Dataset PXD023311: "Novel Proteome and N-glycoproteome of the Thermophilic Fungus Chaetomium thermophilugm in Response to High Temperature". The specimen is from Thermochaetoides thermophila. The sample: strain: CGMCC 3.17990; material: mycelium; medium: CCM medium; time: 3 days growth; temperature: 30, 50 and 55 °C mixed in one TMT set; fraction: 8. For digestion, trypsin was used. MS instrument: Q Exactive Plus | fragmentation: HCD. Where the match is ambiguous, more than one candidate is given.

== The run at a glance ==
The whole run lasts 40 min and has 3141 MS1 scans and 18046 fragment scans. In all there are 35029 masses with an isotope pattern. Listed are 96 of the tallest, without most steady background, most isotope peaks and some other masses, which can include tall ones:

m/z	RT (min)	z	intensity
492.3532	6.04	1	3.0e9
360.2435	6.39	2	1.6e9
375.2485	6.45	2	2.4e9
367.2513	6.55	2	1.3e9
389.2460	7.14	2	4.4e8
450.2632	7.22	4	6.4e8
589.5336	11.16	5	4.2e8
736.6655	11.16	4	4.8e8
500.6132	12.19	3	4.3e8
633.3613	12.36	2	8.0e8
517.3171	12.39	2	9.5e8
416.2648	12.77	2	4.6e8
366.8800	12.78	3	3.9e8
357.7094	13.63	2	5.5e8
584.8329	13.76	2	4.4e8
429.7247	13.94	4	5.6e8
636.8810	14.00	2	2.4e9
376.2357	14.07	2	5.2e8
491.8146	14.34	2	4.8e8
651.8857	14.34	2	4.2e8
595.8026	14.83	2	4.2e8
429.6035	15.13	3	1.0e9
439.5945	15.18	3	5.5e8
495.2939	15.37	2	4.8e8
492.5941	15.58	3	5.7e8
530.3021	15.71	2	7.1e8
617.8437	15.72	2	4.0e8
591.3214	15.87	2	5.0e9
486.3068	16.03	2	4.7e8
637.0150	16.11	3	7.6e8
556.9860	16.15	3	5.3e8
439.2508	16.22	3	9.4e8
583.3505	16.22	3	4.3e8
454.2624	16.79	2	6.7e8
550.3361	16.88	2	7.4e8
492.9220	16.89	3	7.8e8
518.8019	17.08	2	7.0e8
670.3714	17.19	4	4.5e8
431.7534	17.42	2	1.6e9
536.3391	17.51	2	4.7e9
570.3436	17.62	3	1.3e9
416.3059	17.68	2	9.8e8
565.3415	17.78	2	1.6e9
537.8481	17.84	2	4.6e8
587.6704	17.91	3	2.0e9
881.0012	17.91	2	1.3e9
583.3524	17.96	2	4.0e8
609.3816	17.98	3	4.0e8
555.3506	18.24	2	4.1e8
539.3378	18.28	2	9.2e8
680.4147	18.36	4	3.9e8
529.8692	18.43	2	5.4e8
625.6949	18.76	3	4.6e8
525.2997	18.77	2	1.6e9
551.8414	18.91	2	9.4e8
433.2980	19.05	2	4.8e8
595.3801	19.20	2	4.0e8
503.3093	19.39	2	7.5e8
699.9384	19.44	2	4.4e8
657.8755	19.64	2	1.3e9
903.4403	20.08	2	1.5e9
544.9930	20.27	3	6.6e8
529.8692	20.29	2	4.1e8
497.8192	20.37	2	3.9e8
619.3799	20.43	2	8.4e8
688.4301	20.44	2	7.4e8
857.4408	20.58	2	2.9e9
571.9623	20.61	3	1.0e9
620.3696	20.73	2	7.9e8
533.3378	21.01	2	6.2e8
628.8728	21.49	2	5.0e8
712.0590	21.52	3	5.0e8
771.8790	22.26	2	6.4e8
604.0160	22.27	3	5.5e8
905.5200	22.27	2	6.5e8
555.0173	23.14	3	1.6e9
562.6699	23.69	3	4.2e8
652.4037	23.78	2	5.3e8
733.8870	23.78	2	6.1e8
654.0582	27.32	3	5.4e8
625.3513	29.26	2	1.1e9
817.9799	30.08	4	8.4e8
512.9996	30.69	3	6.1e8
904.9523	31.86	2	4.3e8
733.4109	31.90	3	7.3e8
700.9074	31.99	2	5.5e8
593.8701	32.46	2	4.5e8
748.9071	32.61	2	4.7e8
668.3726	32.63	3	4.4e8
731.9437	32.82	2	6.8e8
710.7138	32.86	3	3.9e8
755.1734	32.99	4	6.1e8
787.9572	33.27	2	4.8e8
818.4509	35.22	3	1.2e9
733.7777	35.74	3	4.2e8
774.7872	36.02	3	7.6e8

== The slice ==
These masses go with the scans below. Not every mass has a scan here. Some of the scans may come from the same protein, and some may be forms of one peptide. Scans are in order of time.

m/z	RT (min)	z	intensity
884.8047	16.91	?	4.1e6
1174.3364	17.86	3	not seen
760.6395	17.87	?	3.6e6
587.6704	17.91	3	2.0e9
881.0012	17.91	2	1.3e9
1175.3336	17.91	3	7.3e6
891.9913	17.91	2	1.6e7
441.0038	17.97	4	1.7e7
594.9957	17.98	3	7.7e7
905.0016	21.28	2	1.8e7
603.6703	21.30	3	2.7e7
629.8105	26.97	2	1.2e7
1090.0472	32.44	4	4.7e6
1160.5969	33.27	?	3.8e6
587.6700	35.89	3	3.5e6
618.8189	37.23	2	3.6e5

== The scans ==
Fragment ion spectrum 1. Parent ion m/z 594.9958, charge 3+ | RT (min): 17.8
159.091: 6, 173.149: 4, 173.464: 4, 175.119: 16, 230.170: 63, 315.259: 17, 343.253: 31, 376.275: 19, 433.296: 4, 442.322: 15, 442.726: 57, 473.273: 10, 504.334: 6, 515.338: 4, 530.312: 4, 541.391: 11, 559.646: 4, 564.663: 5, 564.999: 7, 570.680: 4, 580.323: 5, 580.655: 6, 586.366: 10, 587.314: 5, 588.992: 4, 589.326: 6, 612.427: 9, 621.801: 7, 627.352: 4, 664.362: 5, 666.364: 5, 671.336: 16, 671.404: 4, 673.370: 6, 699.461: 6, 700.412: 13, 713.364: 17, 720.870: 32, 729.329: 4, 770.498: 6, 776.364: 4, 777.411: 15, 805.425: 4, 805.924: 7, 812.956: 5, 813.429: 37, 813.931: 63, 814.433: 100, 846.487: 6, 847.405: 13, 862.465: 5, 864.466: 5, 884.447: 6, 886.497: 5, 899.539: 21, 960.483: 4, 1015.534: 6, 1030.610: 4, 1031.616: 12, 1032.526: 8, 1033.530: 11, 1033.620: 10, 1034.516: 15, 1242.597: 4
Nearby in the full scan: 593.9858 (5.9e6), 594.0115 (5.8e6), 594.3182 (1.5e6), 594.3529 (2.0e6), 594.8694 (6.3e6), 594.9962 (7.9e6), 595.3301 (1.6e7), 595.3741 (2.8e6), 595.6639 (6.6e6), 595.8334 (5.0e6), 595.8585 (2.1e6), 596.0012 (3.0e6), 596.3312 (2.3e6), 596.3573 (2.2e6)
Marked peaks: none made
Peptide: unknown

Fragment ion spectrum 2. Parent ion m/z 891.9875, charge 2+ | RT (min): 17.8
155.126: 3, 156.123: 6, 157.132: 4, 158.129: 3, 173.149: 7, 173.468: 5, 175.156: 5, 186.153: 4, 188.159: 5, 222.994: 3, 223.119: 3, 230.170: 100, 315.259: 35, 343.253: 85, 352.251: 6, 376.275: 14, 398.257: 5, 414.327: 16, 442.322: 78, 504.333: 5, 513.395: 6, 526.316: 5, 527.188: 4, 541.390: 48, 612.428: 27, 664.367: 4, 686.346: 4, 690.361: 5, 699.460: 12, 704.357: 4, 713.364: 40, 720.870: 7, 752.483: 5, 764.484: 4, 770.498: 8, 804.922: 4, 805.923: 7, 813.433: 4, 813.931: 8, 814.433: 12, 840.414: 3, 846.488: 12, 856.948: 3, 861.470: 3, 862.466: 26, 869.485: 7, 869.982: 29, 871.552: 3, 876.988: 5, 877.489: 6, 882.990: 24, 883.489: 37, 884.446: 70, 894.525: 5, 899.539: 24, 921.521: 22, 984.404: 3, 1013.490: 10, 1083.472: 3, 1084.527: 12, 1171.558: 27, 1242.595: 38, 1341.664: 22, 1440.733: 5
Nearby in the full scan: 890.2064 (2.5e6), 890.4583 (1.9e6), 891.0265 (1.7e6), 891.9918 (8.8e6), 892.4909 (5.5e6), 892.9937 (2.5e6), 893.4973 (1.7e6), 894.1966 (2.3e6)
Marked peaks: 230.17 tag ion, 315.26 a1, 343.25 b1, 376.28 y1, 414.33 a2, 442.32 b2, 504.33 y2, 513.40 a3, 541.39 b3, 612.43 b4, 664.37 y3, 699.46 b5, 720.87 y11++, 752.48 b6-H2O, 770.50 b6, 862.47 y5, 882.99 prec-H2O++, 883.49 prec-H2O++ isotope, 921.52 b7, 1013.49 y6, 1084.53 y7, 1171.56 y8, 1242.60 y9, 1341.66 y10, 1440.73 y11
Peptide: [+229.1629]-LVVASAEPTC[+57.0215]QK[+229.1629] plus a sodium ion in place of a proton (+21.982 Da), site not determined, probability 90%
Source protein: Bys1 family protein (CTHT_0027570, G0S763, Chaetomium thermophilum)

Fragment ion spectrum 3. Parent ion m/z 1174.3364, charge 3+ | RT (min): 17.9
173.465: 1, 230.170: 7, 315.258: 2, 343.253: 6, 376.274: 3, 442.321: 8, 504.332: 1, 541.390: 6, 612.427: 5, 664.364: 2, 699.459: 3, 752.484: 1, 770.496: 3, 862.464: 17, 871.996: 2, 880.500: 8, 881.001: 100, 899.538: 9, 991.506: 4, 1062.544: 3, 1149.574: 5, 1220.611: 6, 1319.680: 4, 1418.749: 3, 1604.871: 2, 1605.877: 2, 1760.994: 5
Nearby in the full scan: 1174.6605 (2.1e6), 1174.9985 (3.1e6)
Against scan 2, the neutral mass is about 1738.03 Da heavier. Recurring here: that scan's b1, b2, b3, b4, b5, b6 and y1.
Marked peaks: 230.17 tag ion, 315.26 a1, 343.25 b1, 376.27 y1, 442.32 b2, 541.39 b3, 612.43 b4, 699.46 b5, 752.48 b6-H2O, 770.50 b6, 872.00 b12++, 899.54 b7
Peptide: [+229.1629]-LVVASAEPTC[+57.0215]QK[+229.1629]IIWPTGVPPAGSQVK[+229.1629], probability 90%
Source protein: Bys1 family protein (CTHT_0027570, G0S763, Chaetomium thermophilum)

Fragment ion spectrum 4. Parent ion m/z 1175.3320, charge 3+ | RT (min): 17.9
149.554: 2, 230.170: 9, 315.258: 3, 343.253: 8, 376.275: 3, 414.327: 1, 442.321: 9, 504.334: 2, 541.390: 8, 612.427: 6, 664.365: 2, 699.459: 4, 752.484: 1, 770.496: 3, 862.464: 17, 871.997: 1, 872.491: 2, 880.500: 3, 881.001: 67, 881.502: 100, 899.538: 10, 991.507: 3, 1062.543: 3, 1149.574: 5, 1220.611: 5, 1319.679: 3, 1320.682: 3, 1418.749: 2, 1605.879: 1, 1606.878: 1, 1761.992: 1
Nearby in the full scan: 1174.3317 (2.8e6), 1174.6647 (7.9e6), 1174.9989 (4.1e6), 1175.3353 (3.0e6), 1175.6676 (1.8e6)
Marked peaks: 230.17 tag ion, 315.26 a1, 343.25 b1, 376.28 y1, 414.33 a2, 442.32 b2, 541.39 b3, 612.43 b4, 699.46 b5, 752.48 b6-H2O, 770.50 b6, 872.00 b12++, 872.49 b12++ isotope, 881.50 y15-NH3++, 899.54 b7, 1761.99 y15-NH3
Peptide: [+229.1629]-LVVASAEPTC[+57.0215]QK[+229.1629]IIWPTGVPPAGSQVK[+229.1629] via the M+3 peak, probability 30% / [+229.1629]-LVVASAEPTC[+57.0215]QK[+229.1629]IIWPTGVPPAGSQ[+0.9840]VK[+229.1629] via the M+2 peak, probability 30% / [+229.1629]-LVVASAEPTC[+57.0215]Q[+0.9840]K[+229.1629]IIWPTGVPPAGSQVK[+229.1629] via the M+2 peak, probability 25%
Source protein: Bys1 family protein (CTHT_0027570, G0S763, Chaetomium thermophilum)

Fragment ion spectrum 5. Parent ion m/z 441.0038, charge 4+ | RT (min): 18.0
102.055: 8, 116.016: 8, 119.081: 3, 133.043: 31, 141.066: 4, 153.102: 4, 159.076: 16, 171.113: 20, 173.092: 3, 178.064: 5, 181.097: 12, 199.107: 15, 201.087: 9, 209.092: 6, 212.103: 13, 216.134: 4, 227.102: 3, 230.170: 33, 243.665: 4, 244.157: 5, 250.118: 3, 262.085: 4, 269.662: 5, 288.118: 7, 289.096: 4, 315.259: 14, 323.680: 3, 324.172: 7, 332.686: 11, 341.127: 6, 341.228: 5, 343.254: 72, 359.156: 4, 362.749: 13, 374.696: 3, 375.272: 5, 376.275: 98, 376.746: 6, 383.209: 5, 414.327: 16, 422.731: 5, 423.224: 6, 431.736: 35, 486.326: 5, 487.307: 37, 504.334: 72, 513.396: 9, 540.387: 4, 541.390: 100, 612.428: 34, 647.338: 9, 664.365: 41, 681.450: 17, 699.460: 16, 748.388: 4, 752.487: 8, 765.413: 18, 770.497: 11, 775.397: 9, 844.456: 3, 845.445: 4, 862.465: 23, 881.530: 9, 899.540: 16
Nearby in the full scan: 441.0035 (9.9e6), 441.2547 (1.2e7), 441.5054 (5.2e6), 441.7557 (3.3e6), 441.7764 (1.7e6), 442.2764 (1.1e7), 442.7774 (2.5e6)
Compared with scan 2, this peptide measures about 21.97 Da lighter. The peaks in common include that scan's b3, b4, b5, b6, y1, y2, y3 and y5. Moved by the same mass: that scan's b7 to 899.54.
Marked peaks: 102.06 imm(E), 133.04 imm(C(cam)), 141.07 AS-H2O internal, 159.08 AS internal, 171.11 VA internal, 173.09 AE-CO internal, 181.10 PT-H2O internal, 199.11 PT internal, 201.09 AE internal, 209.09 EP-H2O internal, 227.10 EP internal, 230.17 tag ion, 244.16 y2-NH3++, 262.09 TC[+57.0215] internal, 288.12 SAE internal, 289.10 C[+57.0215]Q internal, 315.26 a1, 324.17 y3-NH3++, 332.69 y3++, 343.25 b1, 359.16 ASAE internal, 374.70 y4-NH3++, 376.28 y1, 383.21 y4++, 414.33 a2, 422.73 y5-H2O++, 423.22 y5-NH3++, 431.74 y5++, 486.33 y2-H2O, 487.31 y2-NH3, 504.33 y2, 513.40 a3, 541.39 b3, 612.43 b4, 647.34 y3-NH3, 664.37 y3, 681.45 b5-H2O, 699.46 b5, 748.39 y4-NH3, 752.49 b6-H2O, 765.41 y4, 770.50 b6, 844.46 y5-H2O, 845.45 y5-NH3, 862.47 y5, 881.53 b7-H2O, 899.54 b7
Peptide: [+229.1629]-LVVASAEPTC[+57.0215]QK[+229.1629], probability 99%
Source protein: Bys1 family protein (CTHT_0027570, G0S763, Chaetomium thermophilum)

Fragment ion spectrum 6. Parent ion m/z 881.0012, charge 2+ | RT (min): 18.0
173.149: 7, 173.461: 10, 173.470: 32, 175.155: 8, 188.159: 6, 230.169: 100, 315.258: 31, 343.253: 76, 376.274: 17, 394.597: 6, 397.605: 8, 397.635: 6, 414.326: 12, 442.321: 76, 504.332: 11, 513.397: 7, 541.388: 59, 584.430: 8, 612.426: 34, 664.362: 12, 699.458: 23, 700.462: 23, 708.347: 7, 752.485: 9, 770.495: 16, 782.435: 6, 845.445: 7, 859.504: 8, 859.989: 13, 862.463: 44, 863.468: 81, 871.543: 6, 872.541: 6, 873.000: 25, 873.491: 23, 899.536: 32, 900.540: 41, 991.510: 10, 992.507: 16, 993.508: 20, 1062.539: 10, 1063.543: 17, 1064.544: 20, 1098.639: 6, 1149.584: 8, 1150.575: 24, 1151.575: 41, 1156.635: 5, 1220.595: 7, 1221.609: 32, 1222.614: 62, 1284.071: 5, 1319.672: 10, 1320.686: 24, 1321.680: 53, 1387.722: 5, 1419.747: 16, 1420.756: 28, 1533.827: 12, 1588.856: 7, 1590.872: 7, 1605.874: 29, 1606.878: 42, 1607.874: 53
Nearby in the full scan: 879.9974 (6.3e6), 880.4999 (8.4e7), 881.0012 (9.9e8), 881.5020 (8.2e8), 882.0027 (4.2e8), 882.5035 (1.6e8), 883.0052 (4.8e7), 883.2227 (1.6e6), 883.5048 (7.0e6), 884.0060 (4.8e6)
The same neutral mass as scan 5, at another charge and at about the same time. Shared peaks include scan 5's b4, b5, b6, b7, y1, y2, y3 and y5.
Marked peaks: 230.17 tag ion, 315.26 a1, 343.25 b1, 376.27 y1, 414.33 a2, 442.32 b2, 504.33 y2, 513.40 a3, 541.39 b3, 584.43 a4, 612.43 b4, 664.36 y3, 699.46 b5, 752.49 b6-H2O, 770.50 b6, 862.46 y5, 871.54 a7, 899.54 b7, 991.51 y6, 1062.54 y7, 1319.67 y10
Peptide: [+229.1629]-LVVASAEPTC[+57.0215]QK[+229.1629], probability 99%
Source protein: Bys1 family protein (CTHT_0027570, G0S763, Chaetomium thermophilum)

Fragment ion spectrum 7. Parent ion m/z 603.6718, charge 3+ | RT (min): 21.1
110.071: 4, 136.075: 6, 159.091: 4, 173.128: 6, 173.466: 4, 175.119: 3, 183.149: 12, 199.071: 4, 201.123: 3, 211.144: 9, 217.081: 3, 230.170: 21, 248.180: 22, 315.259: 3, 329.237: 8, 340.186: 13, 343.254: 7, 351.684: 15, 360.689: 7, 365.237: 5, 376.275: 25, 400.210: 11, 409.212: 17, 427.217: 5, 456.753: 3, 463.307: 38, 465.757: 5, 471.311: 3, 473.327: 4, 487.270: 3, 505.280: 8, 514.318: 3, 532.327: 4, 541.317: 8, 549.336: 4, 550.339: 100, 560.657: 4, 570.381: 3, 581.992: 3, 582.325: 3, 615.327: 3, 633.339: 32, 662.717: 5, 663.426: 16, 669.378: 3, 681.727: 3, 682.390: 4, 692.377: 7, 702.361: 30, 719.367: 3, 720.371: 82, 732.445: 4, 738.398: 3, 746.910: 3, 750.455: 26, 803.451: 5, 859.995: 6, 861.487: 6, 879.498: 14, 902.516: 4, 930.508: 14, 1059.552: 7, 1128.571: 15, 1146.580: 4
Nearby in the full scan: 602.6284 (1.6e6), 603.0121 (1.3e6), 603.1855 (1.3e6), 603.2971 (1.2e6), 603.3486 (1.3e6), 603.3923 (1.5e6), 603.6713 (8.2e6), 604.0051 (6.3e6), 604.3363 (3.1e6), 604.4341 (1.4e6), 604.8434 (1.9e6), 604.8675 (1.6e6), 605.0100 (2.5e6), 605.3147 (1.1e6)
Marked peaks: 173.13 SL-CO internal, 183.15 PL-CO internal, 199.07 ES-H2O internal, 201.12 SL internal, 211.14 PL internal, 217.08 ES internal, 230.17 tag ion, 340.19 PLE internal, 376.28 y1, 427.22 SPLE internal, 463.31 y2, 487.27 b3-H2O, 505.28 b3, 532.33 y3-H2O, 550.34 y3, 615.33 b4-H2O, 633.34 b4, 663.43 y4, 692.38 a5, 702.36 b5-H2O, 720.37 b5, 732.45 y5-H2O, 738.40 y12-NH3++, 746.91 y12++, 750.46 y5, 861.49 y6-H2O, 879.50 y6, 902.52 a7, 930.51 b7, 1059.55 b8, 1128.57 b9-H2O, 1146.58 b9
Peptide: [+229.1629]-SSTQSPLESLSSK[+229.1629], probability 99%
Source protein: Putative cytochrome c oxidase assembly protein (CTHT_0043040, G0SAP7, Chaetomium thermophilum)

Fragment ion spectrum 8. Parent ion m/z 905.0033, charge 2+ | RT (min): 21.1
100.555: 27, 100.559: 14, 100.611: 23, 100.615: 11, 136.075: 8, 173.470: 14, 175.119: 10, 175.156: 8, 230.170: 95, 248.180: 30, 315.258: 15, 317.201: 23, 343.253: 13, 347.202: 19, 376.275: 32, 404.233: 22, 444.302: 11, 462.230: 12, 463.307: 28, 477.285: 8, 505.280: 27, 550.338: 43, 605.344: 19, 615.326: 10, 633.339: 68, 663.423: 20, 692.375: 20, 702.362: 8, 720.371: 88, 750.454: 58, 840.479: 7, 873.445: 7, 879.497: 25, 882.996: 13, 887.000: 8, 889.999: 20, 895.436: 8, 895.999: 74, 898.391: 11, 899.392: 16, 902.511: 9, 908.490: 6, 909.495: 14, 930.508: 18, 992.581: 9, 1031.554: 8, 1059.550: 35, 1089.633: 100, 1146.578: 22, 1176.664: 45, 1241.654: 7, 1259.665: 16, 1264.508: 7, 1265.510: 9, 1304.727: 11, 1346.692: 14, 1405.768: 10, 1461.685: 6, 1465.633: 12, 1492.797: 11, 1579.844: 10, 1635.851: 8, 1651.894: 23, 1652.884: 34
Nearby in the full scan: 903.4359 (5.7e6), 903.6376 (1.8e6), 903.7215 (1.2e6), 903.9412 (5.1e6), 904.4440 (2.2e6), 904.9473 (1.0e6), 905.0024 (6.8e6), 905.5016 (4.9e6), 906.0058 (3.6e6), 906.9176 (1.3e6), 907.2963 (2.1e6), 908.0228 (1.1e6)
The same neutral mass as scan 7, in a different charge state and at about the same time. The peaks in common include scan 7's b8, b9, y1, y2, y3, y4, y5 and y6.
Marked peaks: 230.17 tag ion, 317.20 b1, 376.28 y1, 404.23 b2, 463.31 y2, 477.29 a3, 505.28 b3, 550.34 y3, 605.34 a4, 615.33 b4-H2O, 633.34 b4, 663.42 y4, 692.38 a5, 702.36 b5-H2O, 720.37 b5, 750.45 y5, 879.50 y6, 896.00 prec-H2O++, 902.51 a7, 930.51 b7, 992.58 y7, 1031.55 a8, 1059.55 b8, 1089.63 y8, 1146.58 b9, 1176.66 y9, 1241.65 b10-H2O, 1259.67 b10, 1304.73 y10, 1346.69 b11, 1405.77 y11, 1492.80 y12
Peptide: [+229.1629]-SSTQSPLESLSSK[+229.1629], probability 99%
Source protein: Putative cytochrome c oxidase assembly protein (CTHT_0043040, G0SAP7, Chaetomium thermophilum)

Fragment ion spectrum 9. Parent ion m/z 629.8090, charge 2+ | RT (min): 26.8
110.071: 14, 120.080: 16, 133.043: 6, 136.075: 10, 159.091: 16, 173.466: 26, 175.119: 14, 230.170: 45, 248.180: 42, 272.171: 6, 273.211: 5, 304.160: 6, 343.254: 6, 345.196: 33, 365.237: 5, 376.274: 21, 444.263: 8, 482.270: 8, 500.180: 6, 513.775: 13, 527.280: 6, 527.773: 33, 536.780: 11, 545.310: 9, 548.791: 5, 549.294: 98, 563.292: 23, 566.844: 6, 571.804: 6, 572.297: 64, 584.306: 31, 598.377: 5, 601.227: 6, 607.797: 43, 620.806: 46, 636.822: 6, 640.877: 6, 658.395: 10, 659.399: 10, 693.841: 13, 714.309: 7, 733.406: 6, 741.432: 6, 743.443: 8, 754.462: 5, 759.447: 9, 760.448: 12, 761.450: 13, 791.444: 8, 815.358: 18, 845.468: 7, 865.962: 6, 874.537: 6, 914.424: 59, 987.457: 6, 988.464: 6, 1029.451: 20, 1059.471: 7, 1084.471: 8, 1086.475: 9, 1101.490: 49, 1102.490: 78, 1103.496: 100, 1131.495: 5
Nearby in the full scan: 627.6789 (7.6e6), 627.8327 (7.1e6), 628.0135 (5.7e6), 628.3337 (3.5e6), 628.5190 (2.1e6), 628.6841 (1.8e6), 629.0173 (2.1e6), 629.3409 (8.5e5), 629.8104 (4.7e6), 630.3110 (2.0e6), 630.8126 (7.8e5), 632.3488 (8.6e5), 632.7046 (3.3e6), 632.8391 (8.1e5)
Marked peaks: 133.04 imm(C(cam)), 230.17 tag ion, 345.20 b1, 444.26 b2, 500.18 y4, 545.31 b3, 601.23 y5, 620.81 prec-H2O++, 658.40 b4, 714.31 y6, 741.43 b5-H2O, 759.45 b5, 815.36 y7, 914.42 y8
Peptide: [+229.1629]-DVTLTLC[+57.0215]AD with a sodium ion in place of a proton (+21.982 Da); the site is not settled, probability 90%
Source protein: Bys1 family protein (CTHT_0027570, G0S763, Chaetomium thermophilum)

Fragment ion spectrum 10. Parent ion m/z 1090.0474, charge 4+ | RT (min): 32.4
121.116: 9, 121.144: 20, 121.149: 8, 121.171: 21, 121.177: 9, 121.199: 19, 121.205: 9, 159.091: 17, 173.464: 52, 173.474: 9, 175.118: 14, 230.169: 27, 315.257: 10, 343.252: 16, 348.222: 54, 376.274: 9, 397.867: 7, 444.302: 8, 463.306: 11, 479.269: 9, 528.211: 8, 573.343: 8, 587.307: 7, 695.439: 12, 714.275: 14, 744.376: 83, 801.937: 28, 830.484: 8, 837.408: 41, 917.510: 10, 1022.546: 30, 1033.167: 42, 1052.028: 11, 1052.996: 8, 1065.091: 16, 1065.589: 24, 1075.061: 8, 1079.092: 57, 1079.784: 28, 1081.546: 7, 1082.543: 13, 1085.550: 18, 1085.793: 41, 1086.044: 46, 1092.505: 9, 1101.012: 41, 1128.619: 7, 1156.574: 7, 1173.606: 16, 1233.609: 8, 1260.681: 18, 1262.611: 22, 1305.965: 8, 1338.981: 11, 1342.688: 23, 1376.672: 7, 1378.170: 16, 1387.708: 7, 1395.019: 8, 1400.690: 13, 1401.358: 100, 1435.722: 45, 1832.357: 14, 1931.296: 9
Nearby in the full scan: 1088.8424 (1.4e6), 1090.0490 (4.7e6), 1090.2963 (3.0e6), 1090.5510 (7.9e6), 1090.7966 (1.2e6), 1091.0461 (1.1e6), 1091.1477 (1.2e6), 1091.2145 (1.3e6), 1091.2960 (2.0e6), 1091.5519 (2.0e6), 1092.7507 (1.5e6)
Marked peaks: 159.09 imm(W), 175.12 y1, 230.17 tag ion, 315.26 a1, 343.25 b1, 348.22 y3++, 444.30 b2, 479.27 y5++, 528.21 PPMSD internal, 573.34 b3, 587.31 y7++, 695.44 y3, 744.38 y9++, 801.94 b12++, 830.48 b6, 837.41 y11++, 917.51 b7, 1022.55 b17++, 1033.17 y24+++, 1079.09 b18++, 1085.55 prec-H2O++++, 1085.79 prec-NH3++++, 1086.04 prec-NH3++++ isotope, 1092.51 y16-NH3++, 1101.01 y16++, 1156.57 y7-NH3, 1173.61 y7, 1260.68 b10, 1338.98 y33+++, 1342.69 b23++, 1378.17 y22++, 1395.02 b33+++, 1435.72 b25++
Peptide: [+229.1629]-LTESGLSITEWRPVTGSLPPMSDADWQSEFDK[+229.1629]YR, probability 90%
Source protein: Putative cytochrome c oxidase assembly protein (CTHT_0043040, G0SAP7, Chaetomium thermophilum)

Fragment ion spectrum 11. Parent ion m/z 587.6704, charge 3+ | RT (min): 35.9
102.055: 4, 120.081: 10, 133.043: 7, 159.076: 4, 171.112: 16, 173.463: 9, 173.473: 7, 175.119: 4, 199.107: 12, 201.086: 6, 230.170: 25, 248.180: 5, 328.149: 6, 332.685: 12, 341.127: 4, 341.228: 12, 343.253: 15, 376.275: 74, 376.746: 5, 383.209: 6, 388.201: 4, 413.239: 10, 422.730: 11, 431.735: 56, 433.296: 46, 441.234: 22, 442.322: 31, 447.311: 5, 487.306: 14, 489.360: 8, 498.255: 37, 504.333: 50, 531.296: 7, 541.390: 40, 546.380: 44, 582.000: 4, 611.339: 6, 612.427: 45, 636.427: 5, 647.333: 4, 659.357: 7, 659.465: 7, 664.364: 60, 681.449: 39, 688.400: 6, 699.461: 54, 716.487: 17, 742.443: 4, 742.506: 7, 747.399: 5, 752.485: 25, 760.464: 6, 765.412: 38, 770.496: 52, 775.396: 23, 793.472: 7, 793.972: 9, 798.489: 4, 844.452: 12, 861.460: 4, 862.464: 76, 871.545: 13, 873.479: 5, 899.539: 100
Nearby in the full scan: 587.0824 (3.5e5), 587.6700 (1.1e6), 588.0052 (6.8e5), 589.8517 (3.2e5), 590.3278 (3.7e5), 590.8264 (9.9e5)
Same neutral mass as scan 6, at another charge, but 18 min later. Recurring here: scan 6's b4, b5, b6, b7, y1, y2, y3 and y5.
Marked peaks: 102.06 imm(E), 133.04 imm(C(cam)), 159.08 AS internal, 171.11 VA internal, 199.11 PT internal, 201.09 AE internal, 230.17 tag ion, 328.15 EPT internal, 332.69 y3++, 343.25 b1, 376.28 y1, 383.21 y4++, 422.73 y5-H2O++, 431.74 y5++, 442.32 b2, 487.31 y2-NH3, 504.33 y2, 541.39 b3, 582.00 prec-NH3+++, 612.43 b4, 647.33 y3-NH3, 664.36 y3, 681.45 b5-H2O, 699.46 b5, 742.51 a6, 747.40 y4-H2O, 752.49 b6-H2O, 765.41 y4, 770.50 b6, 844.45 y5-H2O, 862.46 y5, 871.55 a7, 899.54 b7
Peptide: [+229.1629]-LVVASAEPTC[+57.0215]QK[+229.1629], probability 99%
Source protein: Bys1 family protein (CTHT_0027570, G0S763, Chaetomium thermophilum)

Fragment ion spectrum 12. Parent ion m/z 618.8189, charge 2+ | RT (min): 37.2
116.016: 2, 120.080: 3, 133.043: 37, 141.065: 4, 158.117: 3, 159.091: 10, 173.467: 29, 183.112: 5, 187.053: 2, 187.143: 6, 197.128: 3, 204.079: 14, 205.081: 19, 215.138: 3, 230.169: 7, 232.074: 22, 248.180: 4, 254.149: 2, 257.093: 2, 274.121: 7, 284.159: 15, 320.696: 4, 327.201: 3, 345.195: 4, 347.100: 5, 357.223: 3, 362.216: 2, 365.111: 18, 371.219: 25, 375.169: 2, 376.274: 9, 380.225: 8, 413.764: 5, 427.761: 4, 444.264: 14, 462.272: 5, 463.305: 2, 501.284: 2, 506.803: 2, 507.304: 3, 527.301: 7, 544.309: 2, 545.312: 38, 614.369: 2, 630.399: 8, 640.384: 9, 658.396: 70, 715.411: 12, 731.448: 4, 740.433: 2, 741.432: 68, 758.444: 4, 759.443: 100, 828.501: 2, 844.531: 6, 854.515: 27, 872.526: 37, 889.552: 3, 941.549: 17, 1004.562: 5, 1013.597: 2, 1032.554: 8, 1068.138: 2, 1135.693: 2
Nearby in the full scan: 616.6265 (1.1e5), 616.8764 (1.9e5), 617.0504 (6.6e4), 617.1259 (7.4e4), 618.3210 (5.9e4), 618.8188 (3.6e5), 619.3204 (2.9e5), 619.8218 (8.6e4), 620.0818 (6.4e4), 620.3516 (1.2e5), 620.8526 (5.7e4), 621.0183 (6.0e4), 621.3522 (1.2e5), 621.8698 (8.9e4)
Compared with scan 9, this peptide measures about 21.98 Da lighter. Recurring here: that scan's b1, b2, b3, b4 and b5.
Marked peaks: 133.04 imm(C(cam)), 187.14 TL-CO internal, 197.13 TL-H2O internal, 204.08 C[+57.0215]A-CO internal, 205.08 y2, 215.14 TL internal, 230.17 tag ion, 232.07 C[+57.0215]A internal, 274.12 LC[+57.0215] internal, 345.20 b1, 347.10 y3-H2O, 365.11 y3, 375.17 TLC[+57.0215] internal, 444.26 b2, 527.30 b3-H2O, 545.31 b3, 630.40 a4, 640.38 b4-H2O, 658.40 b4, 731.45 a5, 741.43 b5-H2O, 759.44 b5, 844.53 a6, 854.52 b6-H2O, 872.53 b6, 1004.56 a7, 1032.55 b7
Peptide: [+229.1629]-DVTLTLC[+57.0215]AD, probability 99%
Source protein: Bys1 family protein (CTHT_0027570, G0S763, Chaetomium thermophilum)

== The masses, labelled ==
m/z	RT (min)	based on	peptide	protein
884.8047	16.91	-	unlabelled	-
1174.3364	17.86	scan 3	[+229.1629]-LVVASAEPTC[+57.0215]QK[+229.1629]IIWPTGVPPAGSQVK[+229.1629]	Bys1 family protein (G0S763)
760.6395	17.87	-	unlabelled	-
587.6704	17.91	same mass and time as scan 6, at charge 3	[+229.1629]-LVVASAEPTC[+57.0215]QK[+229.1629]	Bys1 family protein (G0S763)
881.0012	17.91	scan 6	[+229.1629]-LVVASAEPTC[+57.0215]QK[+229.1629]	Bys1 family protein (G0S763)
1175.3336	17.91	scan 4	[+229.1629]-LVVASAEPTC[+57.0215]QK[+229.1629]IIWPTGVPPAGSQVK[+229.1629] via the M+3 peak (uncertain)	Bys1 family protein (G0S763)
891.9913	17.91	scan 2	[+229.1629]-LVVASAEPTC[+57.0215]QK[+229.1629] with a sodium ion in place of a proton (+21.982 Da) (unlocalised)	Bys1 family protein (G0S763)
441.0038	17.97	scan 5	[+229.1629]-LVVASAEPTC[+57.0215]QK[+229.1629]	Bys1 family protein (G0S763)
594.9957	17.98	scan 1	unlabelled	-
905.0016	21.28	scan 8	[+229.1629]-SSTQSPLESLSSK[+229.1629]	Putative cytochrome c oxidase assembly protein (G0SAP7)
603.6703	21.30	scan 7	[+229.1629]-SSTQSPLESLSSK[+229.1629]	Putative cytochrome c oxidase assembly protein (G0SAP7)
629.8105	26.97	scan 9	[+229.1629]-DVTLTLC[+57.0215]AD plus a sodium ion in place of a proton (+21.982 Da), site not determined	Bys1 family protein (G0S763)
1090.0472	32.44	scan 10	[+229.1629]-LTESGLSITEWRPVTGSLPPMSDADWQSEFDK[+229.1629]YR	Putative cytochrome c oxidase assembly protein (G0SAP7)
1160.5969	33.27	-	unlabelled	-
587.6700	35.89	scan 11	[+229.1629]-LVVASAEPTC[+57.0215]QK[+229.1629]	Bys1 family protein (G0S763)
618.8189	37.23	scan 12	[+229.1629]-DVTLTLC[+57.0215]AD	Bys1 family protein (G0S763)

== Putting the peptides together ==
- Scans 2, 3, 4, 5, 6, 9, 11 and 12: 3 peptides of Bys1 family protein (CTHT_0027570, G0S763, Chaetomium thermophilum). These scans cover residues 114-140 and 147-155 of its 155 residues.
- Scans 7, 8 and 10: 2 peptides of Putative cytochrome c oxidase assembly protein (CTHT_0043040, G0SAP7, Chaetomium thermophilum). These scans cover residues 54-66 and 121-154 of its 499 residues.